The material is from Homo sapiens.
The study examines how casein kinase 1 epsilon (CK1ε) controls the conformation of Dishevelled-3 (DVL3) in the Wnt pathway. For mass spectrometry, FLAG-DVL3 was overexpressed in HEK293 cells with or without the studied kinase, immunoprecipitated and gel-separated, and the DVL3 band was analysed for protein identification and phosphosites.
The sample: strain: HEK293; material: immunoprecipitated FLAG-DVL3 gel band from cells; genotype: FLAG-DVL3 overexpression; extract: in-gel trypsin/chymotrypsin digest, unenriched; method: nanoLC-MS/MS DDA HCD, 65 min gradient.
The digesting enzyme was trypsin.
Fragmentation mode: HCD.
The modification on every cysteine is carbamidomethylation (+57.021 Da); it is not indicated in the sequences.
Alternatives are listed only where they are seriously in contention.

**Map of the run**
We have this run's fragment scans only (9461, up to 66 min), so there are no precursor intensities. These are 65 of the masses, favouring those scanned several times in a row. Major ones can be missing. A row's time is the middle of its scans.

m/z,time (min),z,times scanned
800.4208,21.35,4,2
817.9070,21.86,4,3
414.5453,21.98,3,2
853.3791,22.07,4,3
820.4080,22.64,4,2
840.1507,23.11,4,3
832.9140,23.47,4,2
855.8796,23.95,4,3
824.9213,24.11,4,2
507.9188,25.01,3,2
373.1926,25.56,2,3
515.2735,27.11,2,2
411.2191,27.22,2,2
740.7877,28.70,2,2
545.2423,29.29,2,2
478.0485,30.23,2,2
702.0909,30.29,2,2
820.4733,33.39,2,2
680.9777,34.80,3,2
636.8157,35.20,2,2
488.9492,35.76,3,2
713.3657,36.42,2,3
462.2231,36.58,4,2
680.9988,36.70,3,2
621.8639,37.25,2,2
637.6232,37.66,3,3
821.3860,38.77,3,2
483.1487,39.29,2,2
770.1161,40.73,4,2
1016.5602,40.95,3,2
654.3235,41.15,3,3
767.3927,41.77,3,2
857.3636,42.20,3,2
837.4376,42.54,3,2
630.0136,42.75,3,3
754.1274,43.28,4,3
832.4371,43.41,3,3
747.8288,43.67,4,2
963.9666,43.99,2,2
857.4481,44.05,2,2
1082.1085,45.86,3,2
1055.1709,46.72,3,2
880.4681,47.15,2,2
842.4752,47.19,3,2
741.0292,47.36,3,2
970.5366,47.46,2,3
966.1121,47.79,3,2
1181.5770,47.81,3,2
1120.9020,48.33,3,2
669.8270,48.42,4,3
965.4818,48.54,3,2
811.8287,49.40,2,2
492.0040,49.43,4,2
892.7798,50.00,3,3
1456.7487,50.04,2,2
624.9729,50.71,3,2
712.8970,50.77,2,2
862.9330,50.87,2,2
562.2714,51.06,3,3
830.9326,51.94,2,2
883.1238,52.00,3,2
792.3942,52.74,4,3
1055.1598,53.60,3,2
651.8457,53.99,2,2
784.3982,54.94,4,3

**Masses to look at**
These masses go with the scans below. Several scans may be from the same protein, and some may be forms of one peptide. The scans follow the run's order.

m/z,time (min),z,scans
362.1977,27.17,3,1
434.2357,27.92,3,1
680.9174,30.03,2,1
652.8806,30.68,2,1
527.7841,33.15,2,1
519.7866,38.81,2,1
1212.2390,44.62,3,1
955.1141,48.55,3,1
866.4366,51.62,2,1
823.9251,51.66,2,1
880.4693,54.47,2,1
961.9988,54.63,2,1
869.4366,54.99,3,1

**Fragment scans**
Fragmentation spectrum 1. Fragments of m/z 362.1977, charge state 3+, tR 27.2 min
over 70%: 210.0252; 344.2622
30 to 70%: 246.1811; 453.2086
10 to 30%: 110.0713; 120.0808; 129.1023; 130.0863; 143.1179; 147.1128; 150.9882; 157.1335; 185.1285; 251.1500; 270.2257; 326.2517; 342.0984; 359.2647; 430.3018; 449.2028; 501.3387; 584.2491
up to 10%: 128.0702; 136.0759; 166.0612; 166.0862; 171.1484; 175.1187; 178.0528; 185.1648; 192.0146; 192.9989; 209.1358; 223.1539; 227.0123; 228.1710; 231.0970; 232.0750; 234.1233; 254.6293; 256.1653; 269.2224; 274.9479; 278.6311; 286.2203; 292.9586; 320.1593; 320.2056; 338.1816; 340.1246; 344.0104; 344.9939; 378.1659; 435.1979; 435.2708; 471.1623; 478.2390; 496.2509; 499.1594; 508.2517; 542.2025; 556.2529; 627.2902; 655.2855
Marked peaks:
m/z 147.1128: y1 +K
m/z 246.1811: y2 +V
m/z 359.2647: y3 +I
m/z 430.3018: y4 +A
m/z 501.3387: y5 +A
m/z 251.1500: b2 +IH
m/z 338.1816: b3 +S
m/z 453.2086: b4 +D
m/z 584.2491: b5 +M
m/z 655.2855: b6 +A
m/z 129.1023: y1-H2O
m/z 130.0863: y1-NH3
m/z 228.1710: y2-H2O
m/z 435.1979: b4-H2O
m/z 223.1539: a2
m/z 556.2529: a5
m/z 627.2902: a6
m/z 256.1653: int AAI
m/z 340.1246: int HSD
m/z 471.1623: int HSDM
m/z 110.0713: Imm-H
Proposed peptide: IHSDMAAIVK
Confidence in the match: near certain
Source protein: Segment polarity protein dishevelled homolog DVL-3 (DVL3, Q92997)

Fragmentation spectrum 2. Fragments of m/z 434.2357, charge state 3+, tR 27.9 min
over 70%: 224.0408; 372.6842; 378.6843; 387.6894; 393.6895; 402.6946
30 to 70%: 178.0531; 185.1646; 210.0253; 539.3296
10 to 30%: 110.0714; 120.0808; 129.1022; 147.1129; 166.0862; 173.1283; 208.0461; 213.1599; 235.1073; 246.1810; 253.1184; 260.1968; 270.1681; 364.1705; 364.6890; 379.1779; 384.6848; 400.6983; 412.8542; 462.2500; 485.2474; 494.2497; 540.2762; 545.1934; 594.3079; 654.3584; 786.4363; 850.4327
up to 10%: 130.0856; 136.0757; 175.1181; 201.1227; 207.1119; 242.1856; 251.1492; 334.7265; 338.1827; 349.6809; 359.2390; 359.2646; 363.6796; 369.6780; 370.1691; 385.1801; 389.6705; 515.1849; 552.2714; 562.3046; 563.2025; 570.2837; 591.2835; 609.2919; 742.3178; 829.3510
Relative to scan 1, this peptide measures about 216.11 Da heavier. Shared peaks include scan 1's y1, y2 and y3.
Marked peaks:
m/z 147.1129: y1 +K
m/z 246.1810: y2 +V
m/z 359.2646: y3 +I
m/z 850.4327: y8
m/z 494.2497: y9(2+) +H
m/z 594.3079: y11(2+) +SI
m/z 201.1227: b2 +LS
m/z 129.1022: y1-H2O
m/z 130.0856: y1-NH3
m/z 786.4363: y8-CH4SO
m/z 462.2500: y9-CH4SO(2+)
m/z 485.2474: y9-H2O(2+)
m/z 562.3046: y11-CH4SO(2+)
m/z 173.1283: a2
m/z 110.0714: Imm-H
Proposed peptide: LSIHSDM[Oxidation]AAIVK
Confidence in the match: very likely
Source protein: Segment polarity protein dishevelled homolog DVL-3 (DVL3, Q92997)

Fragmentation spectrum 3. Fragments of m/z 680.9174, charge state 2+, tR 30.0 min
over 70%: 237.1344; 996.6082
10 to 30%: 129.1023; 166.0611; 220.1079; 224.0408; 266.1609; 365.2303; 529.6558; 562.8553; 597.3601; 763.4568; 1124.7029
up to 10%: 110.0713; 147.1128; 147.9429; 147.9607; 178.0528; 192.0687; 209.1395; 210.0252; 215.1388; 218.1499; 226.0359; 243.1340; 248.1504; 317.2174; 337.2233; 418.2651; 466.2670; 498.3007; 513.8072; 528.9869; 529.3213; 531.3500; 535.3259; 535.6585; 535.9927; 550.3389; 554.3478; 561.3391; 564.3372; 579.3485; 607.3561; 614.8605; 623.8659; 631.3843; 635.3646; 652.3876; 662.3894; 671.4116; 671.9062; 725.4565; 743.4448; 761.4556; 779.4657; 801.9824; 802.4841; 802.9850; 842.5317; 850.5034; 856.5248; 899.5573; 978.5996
Marked peaks:
m/z 147.1128: y1 +K
m/z 218.1499: y2 +A
m/z 317.2174: y3 +V
m/z 418.2651: y4 +T
m/z 531.3500: y5 +L
m/z 842.5317: y8 +PIT
m/z 899.5573: y9 +G
m/z 996.6082: y10 +P
m/z 1124.7029: y11 +K
m/z 562.8553: y11(2+)
m/z 631.3843: y12(2+) +H
m/z 237.1344: b2 +VH
m/z 365.2303: b3 +K
m/z 129.1023: y1-H2O
m/z 978.5996: y10-H2O
m/z 554.3478: y11-NH3(2+)
m/z 513.8072: b10-H2O(2+)
m/z 209.1395: a2
m/z 215.1388: int IT
m/z 266.1609: int HK
m/z 466.2670: int PGPIT
m/z 579.3485: int PGPITL
m/z 110.0713: Imm-H
Proposed peptide: VHKPGPITLTVAK
Confidence in the match: near certain
Source protein: Segment polarity protein dishevelled homolog DVL-3 (DVL3, Q92997)

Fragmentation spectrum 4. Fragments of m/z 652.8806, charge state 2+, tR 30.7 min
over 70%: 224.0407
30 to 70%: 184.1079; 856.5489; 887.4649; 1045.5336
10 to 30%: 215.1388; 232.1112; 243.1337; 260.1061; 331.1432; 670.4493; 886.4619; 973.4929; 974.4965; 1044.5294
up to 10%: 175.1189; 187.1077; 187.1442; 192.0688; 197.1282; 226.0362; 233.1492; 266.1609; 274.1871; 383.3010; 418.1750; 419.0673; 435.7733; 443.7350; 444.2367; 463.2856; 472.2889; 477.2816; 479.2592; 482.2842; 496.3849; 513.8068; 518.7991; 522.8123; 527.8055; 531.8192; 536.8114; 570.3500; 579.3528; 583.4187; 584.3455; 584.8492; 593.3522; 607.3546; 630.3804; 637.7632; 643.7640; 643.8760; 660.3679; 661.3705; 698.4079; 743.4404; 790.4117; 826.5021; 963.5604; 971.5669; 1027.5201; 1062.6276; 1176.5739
Marked peaks:
m/z 233.1492: y2 +LT
m/z 698.4079: y7
m/z 826.5021: y8 +K
m/z 963.5604: y9 +H
m/z 482.2842: y9(2+)
m/z 1062.6276: y10 +V
m/z 531.8192: y10(2+)
m/z 243.1337: b2 +EI
m/z 479.2592: b4 +VH
m/z 607.3546: b5 +K
m/z 971.5669: b9
m/z 536.8114: b10(2+) +T
m/z 593.3522: b11(2+) +L
m/z 522.8123: y10-H2O(2+)
m/z 579.3528: y11-H2O(2+)
m/z 477.2816: b9-H2O(2+)
m/z 527.8055: b10-H2O(2+)
m/z 584.3455: b11-H2O(2+)
m/z 215.1388: a2
m/z 643.8760: precursor-H2O(2+)
m/z 584.8492: b11-H2O(2+) 13C
Proposed peptide: EIVHKPGPITLT
Confidence in the match: near certain
Source protein: Segment polarity protein dishevelled homolog DVL-3 (DVL3, Q92997)

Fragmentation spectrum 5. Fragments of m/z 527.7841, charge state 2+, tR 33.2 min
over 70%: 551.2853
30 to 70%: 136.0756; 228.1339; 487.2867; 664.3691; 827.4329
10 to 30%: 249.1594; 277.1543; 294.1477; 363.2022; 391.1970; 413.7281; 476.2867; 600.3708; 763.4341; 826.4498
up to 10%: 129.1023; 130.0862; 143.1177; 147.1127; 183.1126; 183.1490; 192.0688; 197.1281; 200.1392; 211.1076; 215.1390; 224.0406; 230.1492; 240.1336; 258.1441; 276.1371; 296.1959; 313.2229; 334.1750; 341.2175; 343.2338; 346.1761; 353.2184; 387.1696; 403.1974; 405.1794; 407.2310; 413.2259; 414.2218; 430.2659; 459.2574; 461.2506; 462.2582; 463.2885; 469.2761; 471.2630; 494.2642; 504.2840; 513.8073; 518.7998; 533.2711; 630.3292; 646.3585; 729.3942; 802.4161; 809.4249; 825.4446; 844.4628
Marked peaks:
m/z 147.1127: y1 +K
m/z 294.1477: y2 +M[Oxidation]
m/z 407.2310: y3 +I
m/z 494.2642: y4 +S
m/z 551.2853: y5 +G
m/z 664.3691: y6 +I
m/z 827.4329: y7 +Y
m/z 414.2218: y7(2+)
m/z 228.1339: b3 +GGI
m/z 391.1970: b4 +Y
m/z 504.2840: b5 +I
m/z 129.1023: y1-H2O
m/z 130.0862: y1-NH3
m/z 230.1492: y2-CH4SO
m/z 276.1371: y2-H2O
m/z 343.2338: y3-CH4SO
m/z 430.2659: y4-CH4SO
m/z 487.2867: y5-CH4SO
m/z 533.2711: y5-H2O
m/z 600.3708: y6-CH4SO
m/z 646.3585: y6-H2O
m/z 763.4341: y7-CH4SO
m/z 809.4249: y7-H2O
m/z 630.3292: b7-H2O
m/z 200.1392: a3
m/z 363.2022: a4
m/z 476.2867: a5
m/z 240.1336: int IGS-H2O
m/z 249.1594: int IY-CO
m/z 258.1441: int IGS
m/z 277.1543: int IY
m/z 334.1750: int GIY
m/z 405.1794: int GSIM[Oxidation]
m/z 136.0756: Imm-Y
Proposed peptide: GGIYIGSIM[Oxidation]K
Confidence in the match: near certain
Source protein: Segment polarity protein dishevelled homolog DVL-3 (DVL3, Q92997) (or a close relative)

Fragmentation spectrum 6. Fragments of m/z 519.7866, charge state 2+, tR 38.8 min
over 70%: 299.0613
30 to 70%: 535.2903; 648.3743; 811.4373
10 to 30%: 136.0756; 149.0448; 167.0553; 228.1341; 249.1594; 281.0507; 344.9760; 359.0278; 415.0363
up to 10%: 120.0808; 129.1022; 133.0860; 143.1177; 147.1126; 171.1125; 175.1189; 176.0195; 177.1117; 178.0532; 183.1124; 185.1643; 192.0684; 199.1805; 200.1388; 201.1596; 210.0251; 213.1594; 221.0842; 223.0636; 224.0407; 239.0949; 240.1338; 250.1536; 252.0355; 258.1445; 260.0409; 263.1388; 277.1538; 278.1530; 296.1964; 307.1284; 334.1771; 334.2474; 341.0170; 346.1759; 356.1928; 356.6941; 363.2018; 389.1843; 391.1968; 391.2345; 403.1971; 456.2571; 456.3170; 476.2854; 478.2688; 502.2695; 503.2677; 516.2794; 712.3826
Compared with scan 5, this peptide measures about 15.99 Da lighter. Recurring here: scan 5's b3, b4 and y1. Shifted by that mass: scan 5's y2 to 278.1530, y3 to 391.2345, y4 to 478.2688, y5 to 535.2903, y6 to 648.3743.
Marked peaks:
m/z 147.1126: y1 +K
m/z 278.1530: y2 +M
m/z 391.2345: y3 +I
m/z 478.2688: y4 +S
m/z 535.2903: y5 +G
m/z 648.3743: y6 +I
m/z 811.4373: y7 +Y
m/z 228.1341: b3 +GGI
m/z 391.1968: b4 +Y
m/z 129.1022: y1-H2O
m/z 200.1388: a3
m/z 363.2018: a4
m/z 240.1338: int IGS-H2O
m/z 258.1445: int IGS
m/z 334.1771: int GIY
m/z 389.1843: int GSIM
m/z 136.0756: Imm-Y
Proposed peptide: GGIYIGSIMK
Confidence in the match: near certain
Source protein: Segment polarity protein dishevelled homolog DVL-3 (DVL3, Q92997) (or a close relative)

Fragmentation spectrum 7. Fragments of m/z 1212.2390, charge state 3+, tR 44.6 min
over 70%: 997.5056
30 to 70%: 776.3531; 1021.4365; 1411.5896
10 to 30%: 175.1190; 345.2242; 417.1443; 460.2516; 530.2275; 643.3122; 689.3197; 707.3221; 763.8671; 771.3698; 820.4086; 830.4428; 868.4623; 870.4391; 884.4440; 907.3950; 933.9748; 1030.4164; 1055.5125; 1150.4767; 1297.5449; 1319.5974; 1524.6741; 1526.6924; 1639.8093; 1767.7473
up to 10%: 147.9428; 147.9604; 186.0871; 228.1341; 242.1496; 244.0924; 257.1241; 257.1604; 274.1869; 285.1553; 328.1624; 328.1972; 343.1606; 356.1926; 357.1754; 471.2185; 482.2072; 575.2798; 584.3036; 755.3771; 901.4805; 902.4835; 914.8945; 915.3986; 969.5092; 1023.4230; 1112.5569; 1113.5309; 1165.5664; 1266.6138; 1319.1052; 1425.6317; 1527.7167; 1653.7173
Marked peaks:
m/z 175.1190: y1 +R
m/z 274.1869: y2 +V
m/z 345.2242: y3 +A
m/z 460.2516: y4 +D
m/z 575.2798: y5 +D
m/z 689.3197: y6 +N
m/z 776.3531: y7 +S
m/z 907.3950: y8 +M
m/z 1021.4365: y9 +N
m/z 1150.4767: y10 +E
m/z 1297.5449: y11 +F
m/z 1411.5896: y12 +N
m/z 1524.6741: y13 +I
m/z 1653.7173: y14 +E
m/z 1767.7473: y15 +N
m/z 1319.1052: y23(2+)
m/z 186.0871: b3 +GGA
m/z 285.1553: b4 +V
m/z 356.1926: b5 +A
m/z 755.3771: b9
m/z 868.4623: b10 +I
m/z 997.5056: b11 +E
m/z 1266.6138: b14 +PGD
m/z 707.3221: b15(2+) +M[Oxidation]
m/z 763.8671: b16(2+) +L
m/z 1639.8093: b17 +L
m/z 820.4086: b17(2+)
m/z 884.4440: b18(2+) +Q
m/z 933.9748: b19(2+) +V
m/z 1055.5125: b21(2+) +NE
m/z 257.1604: y2-NH3
m/z 328.1972: y3-NH3
m/z 969.5092: a11
m/z 228.1341: int QV
m/z 242.1496: int LQ
m/z 244.0924: int NE
m/z 343.1606: int VNE
m/z 357.1754: int NEI
m/z 417.1443: int PGDM[Oxidation]
m/z 471.2185: int QVNE
m/z 530.2275: int PGDM[Oxidation]L
m/z 643.3122: int PGDM[Oxidation]LL
m/z 1319.5974: y23(2+) 13C
Proposed peptide: GGAVAADGRIEPGDM[Oxidation]LLQVNEINFENMSNDDAVR picked at isotope +1
Confidence in the match: very likely
Source protein: Segment polarity protein dishevelled homolog DVL-3 (DVL3, Q92997)

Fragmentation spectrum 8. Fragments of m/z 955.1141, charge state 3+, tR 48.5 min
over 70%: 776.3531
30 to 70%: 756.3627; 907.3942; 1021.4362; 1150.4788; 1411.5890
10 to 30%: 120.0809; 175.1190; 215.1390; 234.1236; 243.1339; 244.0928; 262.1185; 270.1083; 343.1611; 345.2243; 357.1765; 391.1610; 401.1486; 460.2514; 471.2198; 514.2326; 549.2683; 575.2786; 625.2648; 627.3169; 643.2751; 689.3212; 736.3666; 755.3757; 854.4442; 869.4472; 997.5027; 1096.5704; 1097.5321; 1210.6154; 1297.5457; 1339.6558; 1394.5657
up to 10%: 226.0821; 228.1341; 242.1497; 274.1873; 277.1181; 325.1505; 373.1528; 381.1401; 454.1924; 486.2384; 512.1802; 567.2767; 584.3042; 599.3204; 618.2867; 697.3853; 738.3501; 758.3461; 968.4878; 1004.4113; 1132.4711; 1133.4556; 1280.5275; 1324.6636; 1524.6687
Marked peaks:
m/z 175.1190: y1 +R
m/z 274.1873: y2 +V
m/z 345.2243: y3 +A
m/z 460.2514: y4 +D
m/z 575.2786: y5 +D
m/z 689.3212: y6 +N
m/z 776.3531: y7 +S
m/z 907.3942: y8 +M
m/z 1021.4362: y9 +N
m/z 1150.4788: y10 +E
m/z 1297.5457: y11 +F
m/z 1411.5890: y12 +N
m/z 1524.6687: y13 +I
m/z 243.1339: b2 +IE
m/z 643.2751: b6
m/z 756.3627: b7 +L
m/z 869.4472: b8 +L
m/z 997.5027: b9 +Q
m/z 1096.5704: b10 +V
m/z 1210.6154: b11 +N
m/z 1339.6558: b12 +E
m/z 758.3461: y7-H2O
m/z 1004.4113: y9-NH3
m/z 1132.4711: y10-H2O
m/z 1133.4556: y10-NH3
m/z 1280.5275: y11-NH3
m/z 1394.5657: y12-NH3
m/z 625.2648: b6-H2O
m/z 738.3501: b7-H2O
m/z 215.1390: a2
m/z 226.0821: int NE-H2O
m/z 228.1341: int QV
m/z 234.1236: int NF-CO
m/z 242.1497: int LQ
m/z 244.0928: int NE
m/z 262.1185: int NF
m/z 270.1083: int PGD
m/z 277.1181: int FE
m/z 325.1505: int VNE-H2O
m/z 343.1611: int VNE
m/z 357.1765: int NEI
m/z 373.1528: int NFE-H2O
m/z 391.1610: int NFE
m/z 401.1486: int PGDM
m/z 471.2198: int QVNE
m/z 514.2326: int PGDML
m/z 627.3169: int PGDMLL
m/z 120.0809: Imm-F
Proposed peptide: IEPGDMLLQVNEINFENMSNDDAVR
Confidence in the match: near certain
Source protein: Segment polarity protein dishevelled homolog DVL-3 (DVL3, Q92997)

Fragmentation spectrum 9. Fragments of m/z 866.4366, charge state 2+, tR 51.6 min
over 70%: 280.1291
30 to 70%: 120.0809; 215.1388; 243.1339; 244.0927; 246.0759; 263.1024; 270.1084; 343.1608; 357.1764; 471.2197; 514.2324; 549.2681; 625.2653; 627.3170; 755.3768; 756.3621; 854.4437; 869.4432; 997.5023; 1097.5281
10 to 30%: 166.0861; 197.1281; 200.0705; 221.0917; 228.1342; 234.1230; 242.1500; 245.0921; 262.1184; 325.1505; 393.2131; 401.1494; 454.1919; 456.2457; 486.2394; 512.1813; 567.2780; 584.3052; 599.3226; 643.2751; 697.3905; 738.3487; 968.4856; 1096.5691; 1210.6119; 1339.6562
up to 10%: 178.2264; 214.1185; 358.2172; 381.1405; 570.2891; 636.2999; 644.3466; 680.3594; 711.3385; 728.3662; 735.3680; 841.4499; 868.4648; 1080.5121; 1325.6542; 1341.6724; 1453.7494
Compared with scan 8, the neutral mass is about 1131.46 Da lighter. Recurring here: that scan's b2, b6, b7, b8, b9, b10, b11 and b12. Moved by the same mass: scan 8's y11 to 166.0861 (y1 here), y12 to 280.1291 (y2 here), y13 to 393.2131 (y3 here).
Marked peaks:
m/z 166.0861: y1 +F
m/z 280.1291: y2 +N
m/z 393.2131: y3 +I
m/z 636.2999: y5 +NE
m/z 735.3680: y6 +V
m/z 243.1339: b2 +IE
m/z 643.2751: b6
m/z 756.3621: b7 +L
m/z 869.4432: b8 +L
m/z 997.5023: b9 +Q
m/z 1096.5691: b10 +V
m/z 1210.6119: b11 +N
m/z 1339.6562: b12 +E
m/z 262.1184: y2-H2O
m/z 263.1024: y2-NH3
m/z 625.2653: b6-H2O
m/z 738.3487: b7-H2O
m/z 215.1388: a2
m/z 728.3662: a7
m/z 841.4499: a8
m/z 270.1084: int PGD
m/z 325.1505: int VNE-H2O
m/z 343.1608: int VNE
m/z 357.1764: int NEI
m/z 358.2172: int MLL
m/z 401.1494: int PGDM
m/z 456.2457: int VNEI
m/z 471.2197: int QVNE
m/z 514.2324: int PGDML
m/z 627.3170: int PGDMLL
m/z 120.0809: Imm-F
Proposed peptide: IEPGDMLLQVNEINF
Confidence in the match: near certain
Source protein: Segment polarity protein dishevelled homolog DVL-3 (DVL3, Q92997)

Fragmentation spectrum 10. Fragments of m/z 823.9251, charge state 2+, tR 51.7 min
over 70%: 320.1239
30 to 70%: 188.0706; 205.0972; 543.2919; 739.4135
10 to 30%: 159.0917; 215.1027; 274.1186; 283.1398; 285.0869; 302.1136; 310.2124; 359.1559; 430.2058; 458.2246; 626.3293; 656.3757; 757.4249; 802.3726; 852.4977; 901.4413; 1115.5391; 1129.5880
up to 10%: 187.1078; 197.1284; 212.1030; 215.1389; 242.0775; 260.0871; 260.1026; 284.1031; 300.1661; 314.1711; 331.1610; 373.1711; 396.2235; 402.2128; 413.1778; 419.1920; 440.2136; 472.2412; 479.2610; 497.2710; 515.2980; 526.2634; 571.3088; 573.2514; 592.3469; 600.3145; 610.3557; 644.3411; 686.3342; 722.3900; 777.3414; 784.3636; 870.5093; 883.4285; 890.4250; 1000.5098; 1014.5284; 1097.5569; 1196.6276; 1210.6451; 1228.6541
Marked peaks:
m/z 205.0972: y1 +W
m/z 320.1239: y2 +D
m/z 419.1920: y3 +V
m/z 777.3414: y7
m/z 890.4250: y8 +I
m/z 215.1389: b2 +IT
m/z 610.3557: b6
m/z 757.4249: b7 +F
m/z 870.5093: b8 +I
m/z 1129.5880: b11 +GSD
m/z 1228.6541: b12 +V
m/z 302.1136: y2-H2O
m/z 197.1284: b2-H2O
m/z 310.2124: b3-H2O
m/z 592.3469: b6-H2O
m/z 739.4135: b7-H2O
m/z 852.4977: b8-H2O
m/z 1210.6451: b12-H2O
m/z 187.1078: int DV-CO
m/z 212.1030: int PN
m/z 215.1027: int DV
m/z 242.0775: int GSD-H2O
m/z 260.0871: int GSD
m/z 283.1398: int PNA
m/z 314.1711: int DVV
m/z 359.1559: int GSDV
m/z 373.1711: int IGSD
m/z 396.2235: int IPNA
m/z 430.2058: int PNAF
m/z 543.2919: int PNAFI
m/z 600.3145: int PNAFIG
m/z 159.0917: Imm-W
Proposed peptide: ITIPNAFIGSDVVDW
Confidence in the match: toss-up
Lower-ranked matches: ITIPNAFLGSDVVDW [toss-up]
Source protein: Segment polarity protein dishevelled homolog DVL-3 (DVL3, Q92997) (or a close relative)

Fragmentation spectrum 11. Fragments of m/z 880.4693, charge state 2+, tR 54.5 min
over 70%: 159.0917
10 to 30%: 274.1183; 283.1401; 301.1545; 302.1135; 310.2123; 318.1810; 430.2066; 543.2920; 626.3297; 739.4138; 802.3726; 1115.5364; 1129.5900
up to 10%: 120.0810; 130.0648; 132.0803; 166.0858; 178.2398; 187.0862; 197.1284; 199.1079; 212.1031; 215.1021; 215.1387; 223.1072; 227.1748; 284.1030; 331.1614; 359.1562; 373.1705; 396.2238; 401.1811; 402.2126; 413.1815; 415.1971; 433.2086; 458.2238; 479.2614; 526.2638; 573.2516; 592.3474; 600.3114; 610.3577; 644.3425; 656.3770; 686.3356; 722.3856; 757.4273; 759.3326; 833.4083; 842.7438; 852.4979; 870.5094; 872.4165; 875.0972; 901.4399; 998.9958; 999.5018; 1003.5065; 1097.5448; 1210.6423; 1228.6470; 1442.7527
Marked peaks:
m/z 318.1810: y2 +WL
m/z 433.2086: y3 +D
m/z 833.4083: y7
m/z 1003.5065: y9 +IG
m/z 215.1387: b2 +IT
m/z 610.3577: b6
m/z 757.4273: b7 +F
m/z 870.5094: b8 +I
m/z 1129.5900: b11 +GSD
m/z 1228.6470: b12 +V
m/z 1442.7527: b14 +VD
m/z 415.1971: y3-H2O
m/z 872.4165: y8-H2O
m/z 197.1284: b2-H2O
m/z 310.2123: b3-H2O
m/z 592.3474: b6-H2O
m/z 739.4138: b7-H2O
m/z 852.4979: b8-H2O
m/z 1210.6423: b12-H2O
m/z 212.1031: int PN
m/z 215.1021: int DV
m/z 274.1183: int DW-CO
m/z 283.1401: int PNA
m/z 302.1135: int DW
m/z 359.1562: int GSDV
m/z 373.1705: int IGSD
m/z 396.2238: int IPNA
m/z 401.1811: int VDW
m/z 430.2066: int PNAF
m/z 543.2920: int PNAFI
m/z 600.3114: int PNAFIG
m/z 120.0810: Imm-F
m/z 159.0917: Imm-W
Proposed peptide: ITIPNAFIGSDVVDWL
Confidence in the match: toss-up
Lower-ranked matches: ITIPNAFLGSDVVDWL [toss-up]
Source protein: Segment polarity protein dishevelled homolog DVL-3 (DVL3, Q92997) (or a close relative)

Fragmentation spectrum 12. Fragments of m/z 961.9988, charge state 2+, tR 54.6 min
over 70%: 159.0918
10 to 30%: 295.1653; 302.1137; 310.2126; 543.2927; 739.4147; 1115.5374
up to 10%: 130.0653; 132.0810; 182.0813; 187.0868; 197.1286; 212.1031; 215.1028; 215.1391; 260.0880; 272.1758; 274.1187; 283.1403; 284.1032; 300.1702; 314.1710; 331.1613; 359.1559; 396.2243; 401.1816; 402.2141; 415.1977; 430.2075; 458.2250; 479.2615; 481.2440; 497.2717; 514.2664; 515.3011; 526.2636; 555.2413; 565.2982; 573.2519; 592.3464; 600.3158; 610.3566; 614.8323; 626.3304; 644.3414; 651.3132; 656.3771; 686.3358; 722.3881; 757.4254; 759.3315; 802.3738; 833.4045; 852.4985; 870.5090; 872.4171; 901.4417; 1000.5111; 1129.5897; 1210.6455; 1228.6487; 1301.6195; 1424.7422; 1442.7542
Marked peaks:
m/z 182.0813: y1 +Y
m/z 295.1653: y2 +L
m/z 481.2440: y3 +W
m/z 215.1391: b2 +IT
m/z 610.3566: b6
m/z 757.4254: b7 +F
m/z 870.5090: b8 +I
m/z 1129.5897: b11 +GSD
m/z 1228.6487: b12 +V
m/z 1442.7542: b14 +VD
m/z 197.1286: b2-H2O
m/z 310.2126: b3-H2O
m/z 592.3464: b6-H2O
m/z 739.4147: b7-H2O
m/z 852.4985: b8-H2O
m/z 1210.6455: b12-H2O
m/z 1424.7422: b14-H2O
m/z 212.1031: int PN
m/z 215.1028: int DV
m/z 260.0880: int GSD
m/z 272.1758: int WL-CO
m/z 274.1187: int DW-CO
m/z 283.1403: int PNA
m/z 300.1702: int WL
m/z 302.1137: int DW
m/z 314.1710: int DVV
m/z 359.1559: int GSDV
m/z 396.2243: int IPNA
m/z 401.1816: int VDW
m/z 415.1977: int DWL
m/z 430.2075: int PNAF
m/z 514.2664: int VDWL
m/z 543.2927: int PNAFI
m/z 600.3158: int PNAFIG
m/z 159.0918: Imm-W
Proposed peptide: ITIPNAFIGSDVVDWLY
Confidence in the match: toss-up
Lower-ranked matches: ITIPNAFLGSDVVDWLY [toss-up]
Source protein: Segment polarity protein dishevelled homolog DVL-3 (DVL3, Q92997) (or a close relative)

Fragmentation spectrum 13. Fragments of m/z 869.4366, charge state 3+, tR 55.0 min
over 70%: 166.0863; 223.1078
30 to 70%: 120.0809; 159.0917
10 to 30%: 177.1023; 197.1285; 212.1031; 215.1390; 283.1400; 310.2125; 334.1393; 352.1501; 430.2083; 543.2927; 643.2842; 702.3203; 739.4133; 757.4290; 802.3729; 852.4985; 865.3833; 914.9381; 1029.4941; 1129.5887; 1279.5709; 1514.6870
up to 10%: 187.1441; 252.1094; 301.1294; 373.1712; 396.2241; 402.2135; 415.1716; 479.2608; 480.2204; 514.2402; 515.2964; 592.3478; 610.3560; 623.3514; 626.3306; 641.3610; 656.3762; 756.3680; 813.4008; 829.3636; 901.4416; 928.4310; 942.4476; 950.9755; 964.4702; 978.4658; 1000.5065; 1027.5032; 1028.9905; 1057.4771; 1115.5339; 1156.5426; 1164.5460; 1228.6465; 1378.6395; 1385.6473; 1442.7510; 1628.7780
Marked peaks:
m/z 166.0863: y1 +F
m/z 223.1078: y2 +G
m/z 352.1501: y3 +E
m/z 702.3203: y6 +HNV
m/z 865.3833: y7 +Y
m/z 978.4658: y8 +L
m/z 1164.5460: y9 +W
m/z 1279.5709: y10 +D
m/z 1378.6395: y11 +V
m/z 215.1390: b2 +IT
m/z 610.3560: b6
m/z 757.4290: b7 +F
m/z 1129.5887: b11
m/z 1228.6465: b12 +V
m/z 1442.7510: b14 +VD
m/z 334.1393: y3-H2O
m/z 197.1285: b2-H2O
m/z 310.2125: b3-H2O
m/z 592.3478: b6-H2O
m/z 739.4133: b7-H2O
m/z 852.4985: b8-H2O
m/z 187.1441: a2
m/z 212.1031: int PN
m/z 252.1094: int HN
m/z 283.1400: int PNA
m/z 301.1294: int YH
m/z 373.1712: int IGSD
m/z 396.2241: int IPNA
m/z 415.1716: int YHN
m/z 430.2083: int PNAF
m/z 480.2204: int HNVE
m/z 514.2402: int YHNV
m/z 543.2927: int PNAFI
m/z 120.0809: Imm-F
m/z 159.0917: Imm-W
Proposed peptide: ITIPNAFIGSDVVDWLYHNVEGF
Confidence in the match: near certain
Source protein: Segment polarity protein dishevelled homolog DVL-3 (DVL3, Q92997)

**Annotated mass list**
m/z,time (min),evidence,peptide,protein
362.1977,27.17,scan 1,IHSDMAAIVK,DVL3
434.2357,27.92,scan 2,LSIHSDM[Oxidation]AAIVK,DVL3
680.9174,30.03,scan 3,VHKPGPITLTVAK,DVL3
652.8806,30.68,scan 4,EIVHKPGPITLT,DVL3
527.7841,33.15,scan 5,GGIYIGSIM[Oxidation]K,DVL3 (or a close relative)
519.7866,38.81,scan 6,GGIYIGSIMK,DVL3 (or a close relative)
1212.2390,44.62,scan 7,GGAVAADGRIEPGDM[Oxidation]LLQVNEINFENMSNDDAVR picked at isotope +1,DVL3
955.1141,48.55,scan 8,IEPGDMLLQVNEINFENMSNDDAVR,DVL3
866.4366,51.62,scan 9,IEPGDMLLQVNEINF,DVL3
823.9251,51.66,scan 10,ITIPNAFIGSDVVDW (I or L uncertain),DVL3 (or a close relative)
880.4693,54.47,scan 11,ITIPNAFIGSDVVDWL (I or L uncertain),DVL3 (or a close relative)
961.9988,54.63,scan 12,ITIPNAFIGSDVVDWLY (I or L uncertain),DVL3 (or a close relative)
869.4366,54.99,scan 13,ITIPNAFIGSDVVDWLYHNVEGF,DVL3

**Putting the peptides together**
- Scans 1, 2, 3, 4, 5, 6, 7, 8, 9, 10, 11, 12 and 13: 12 peptides of Segment polarity protein dishevelled homolog DVL-3 (DVL3, Q92997). These scans cover residues 274-317, 321-335, 406-417 and 436-458 of its 716 residues. 4 of the peptides could also come from a close relative.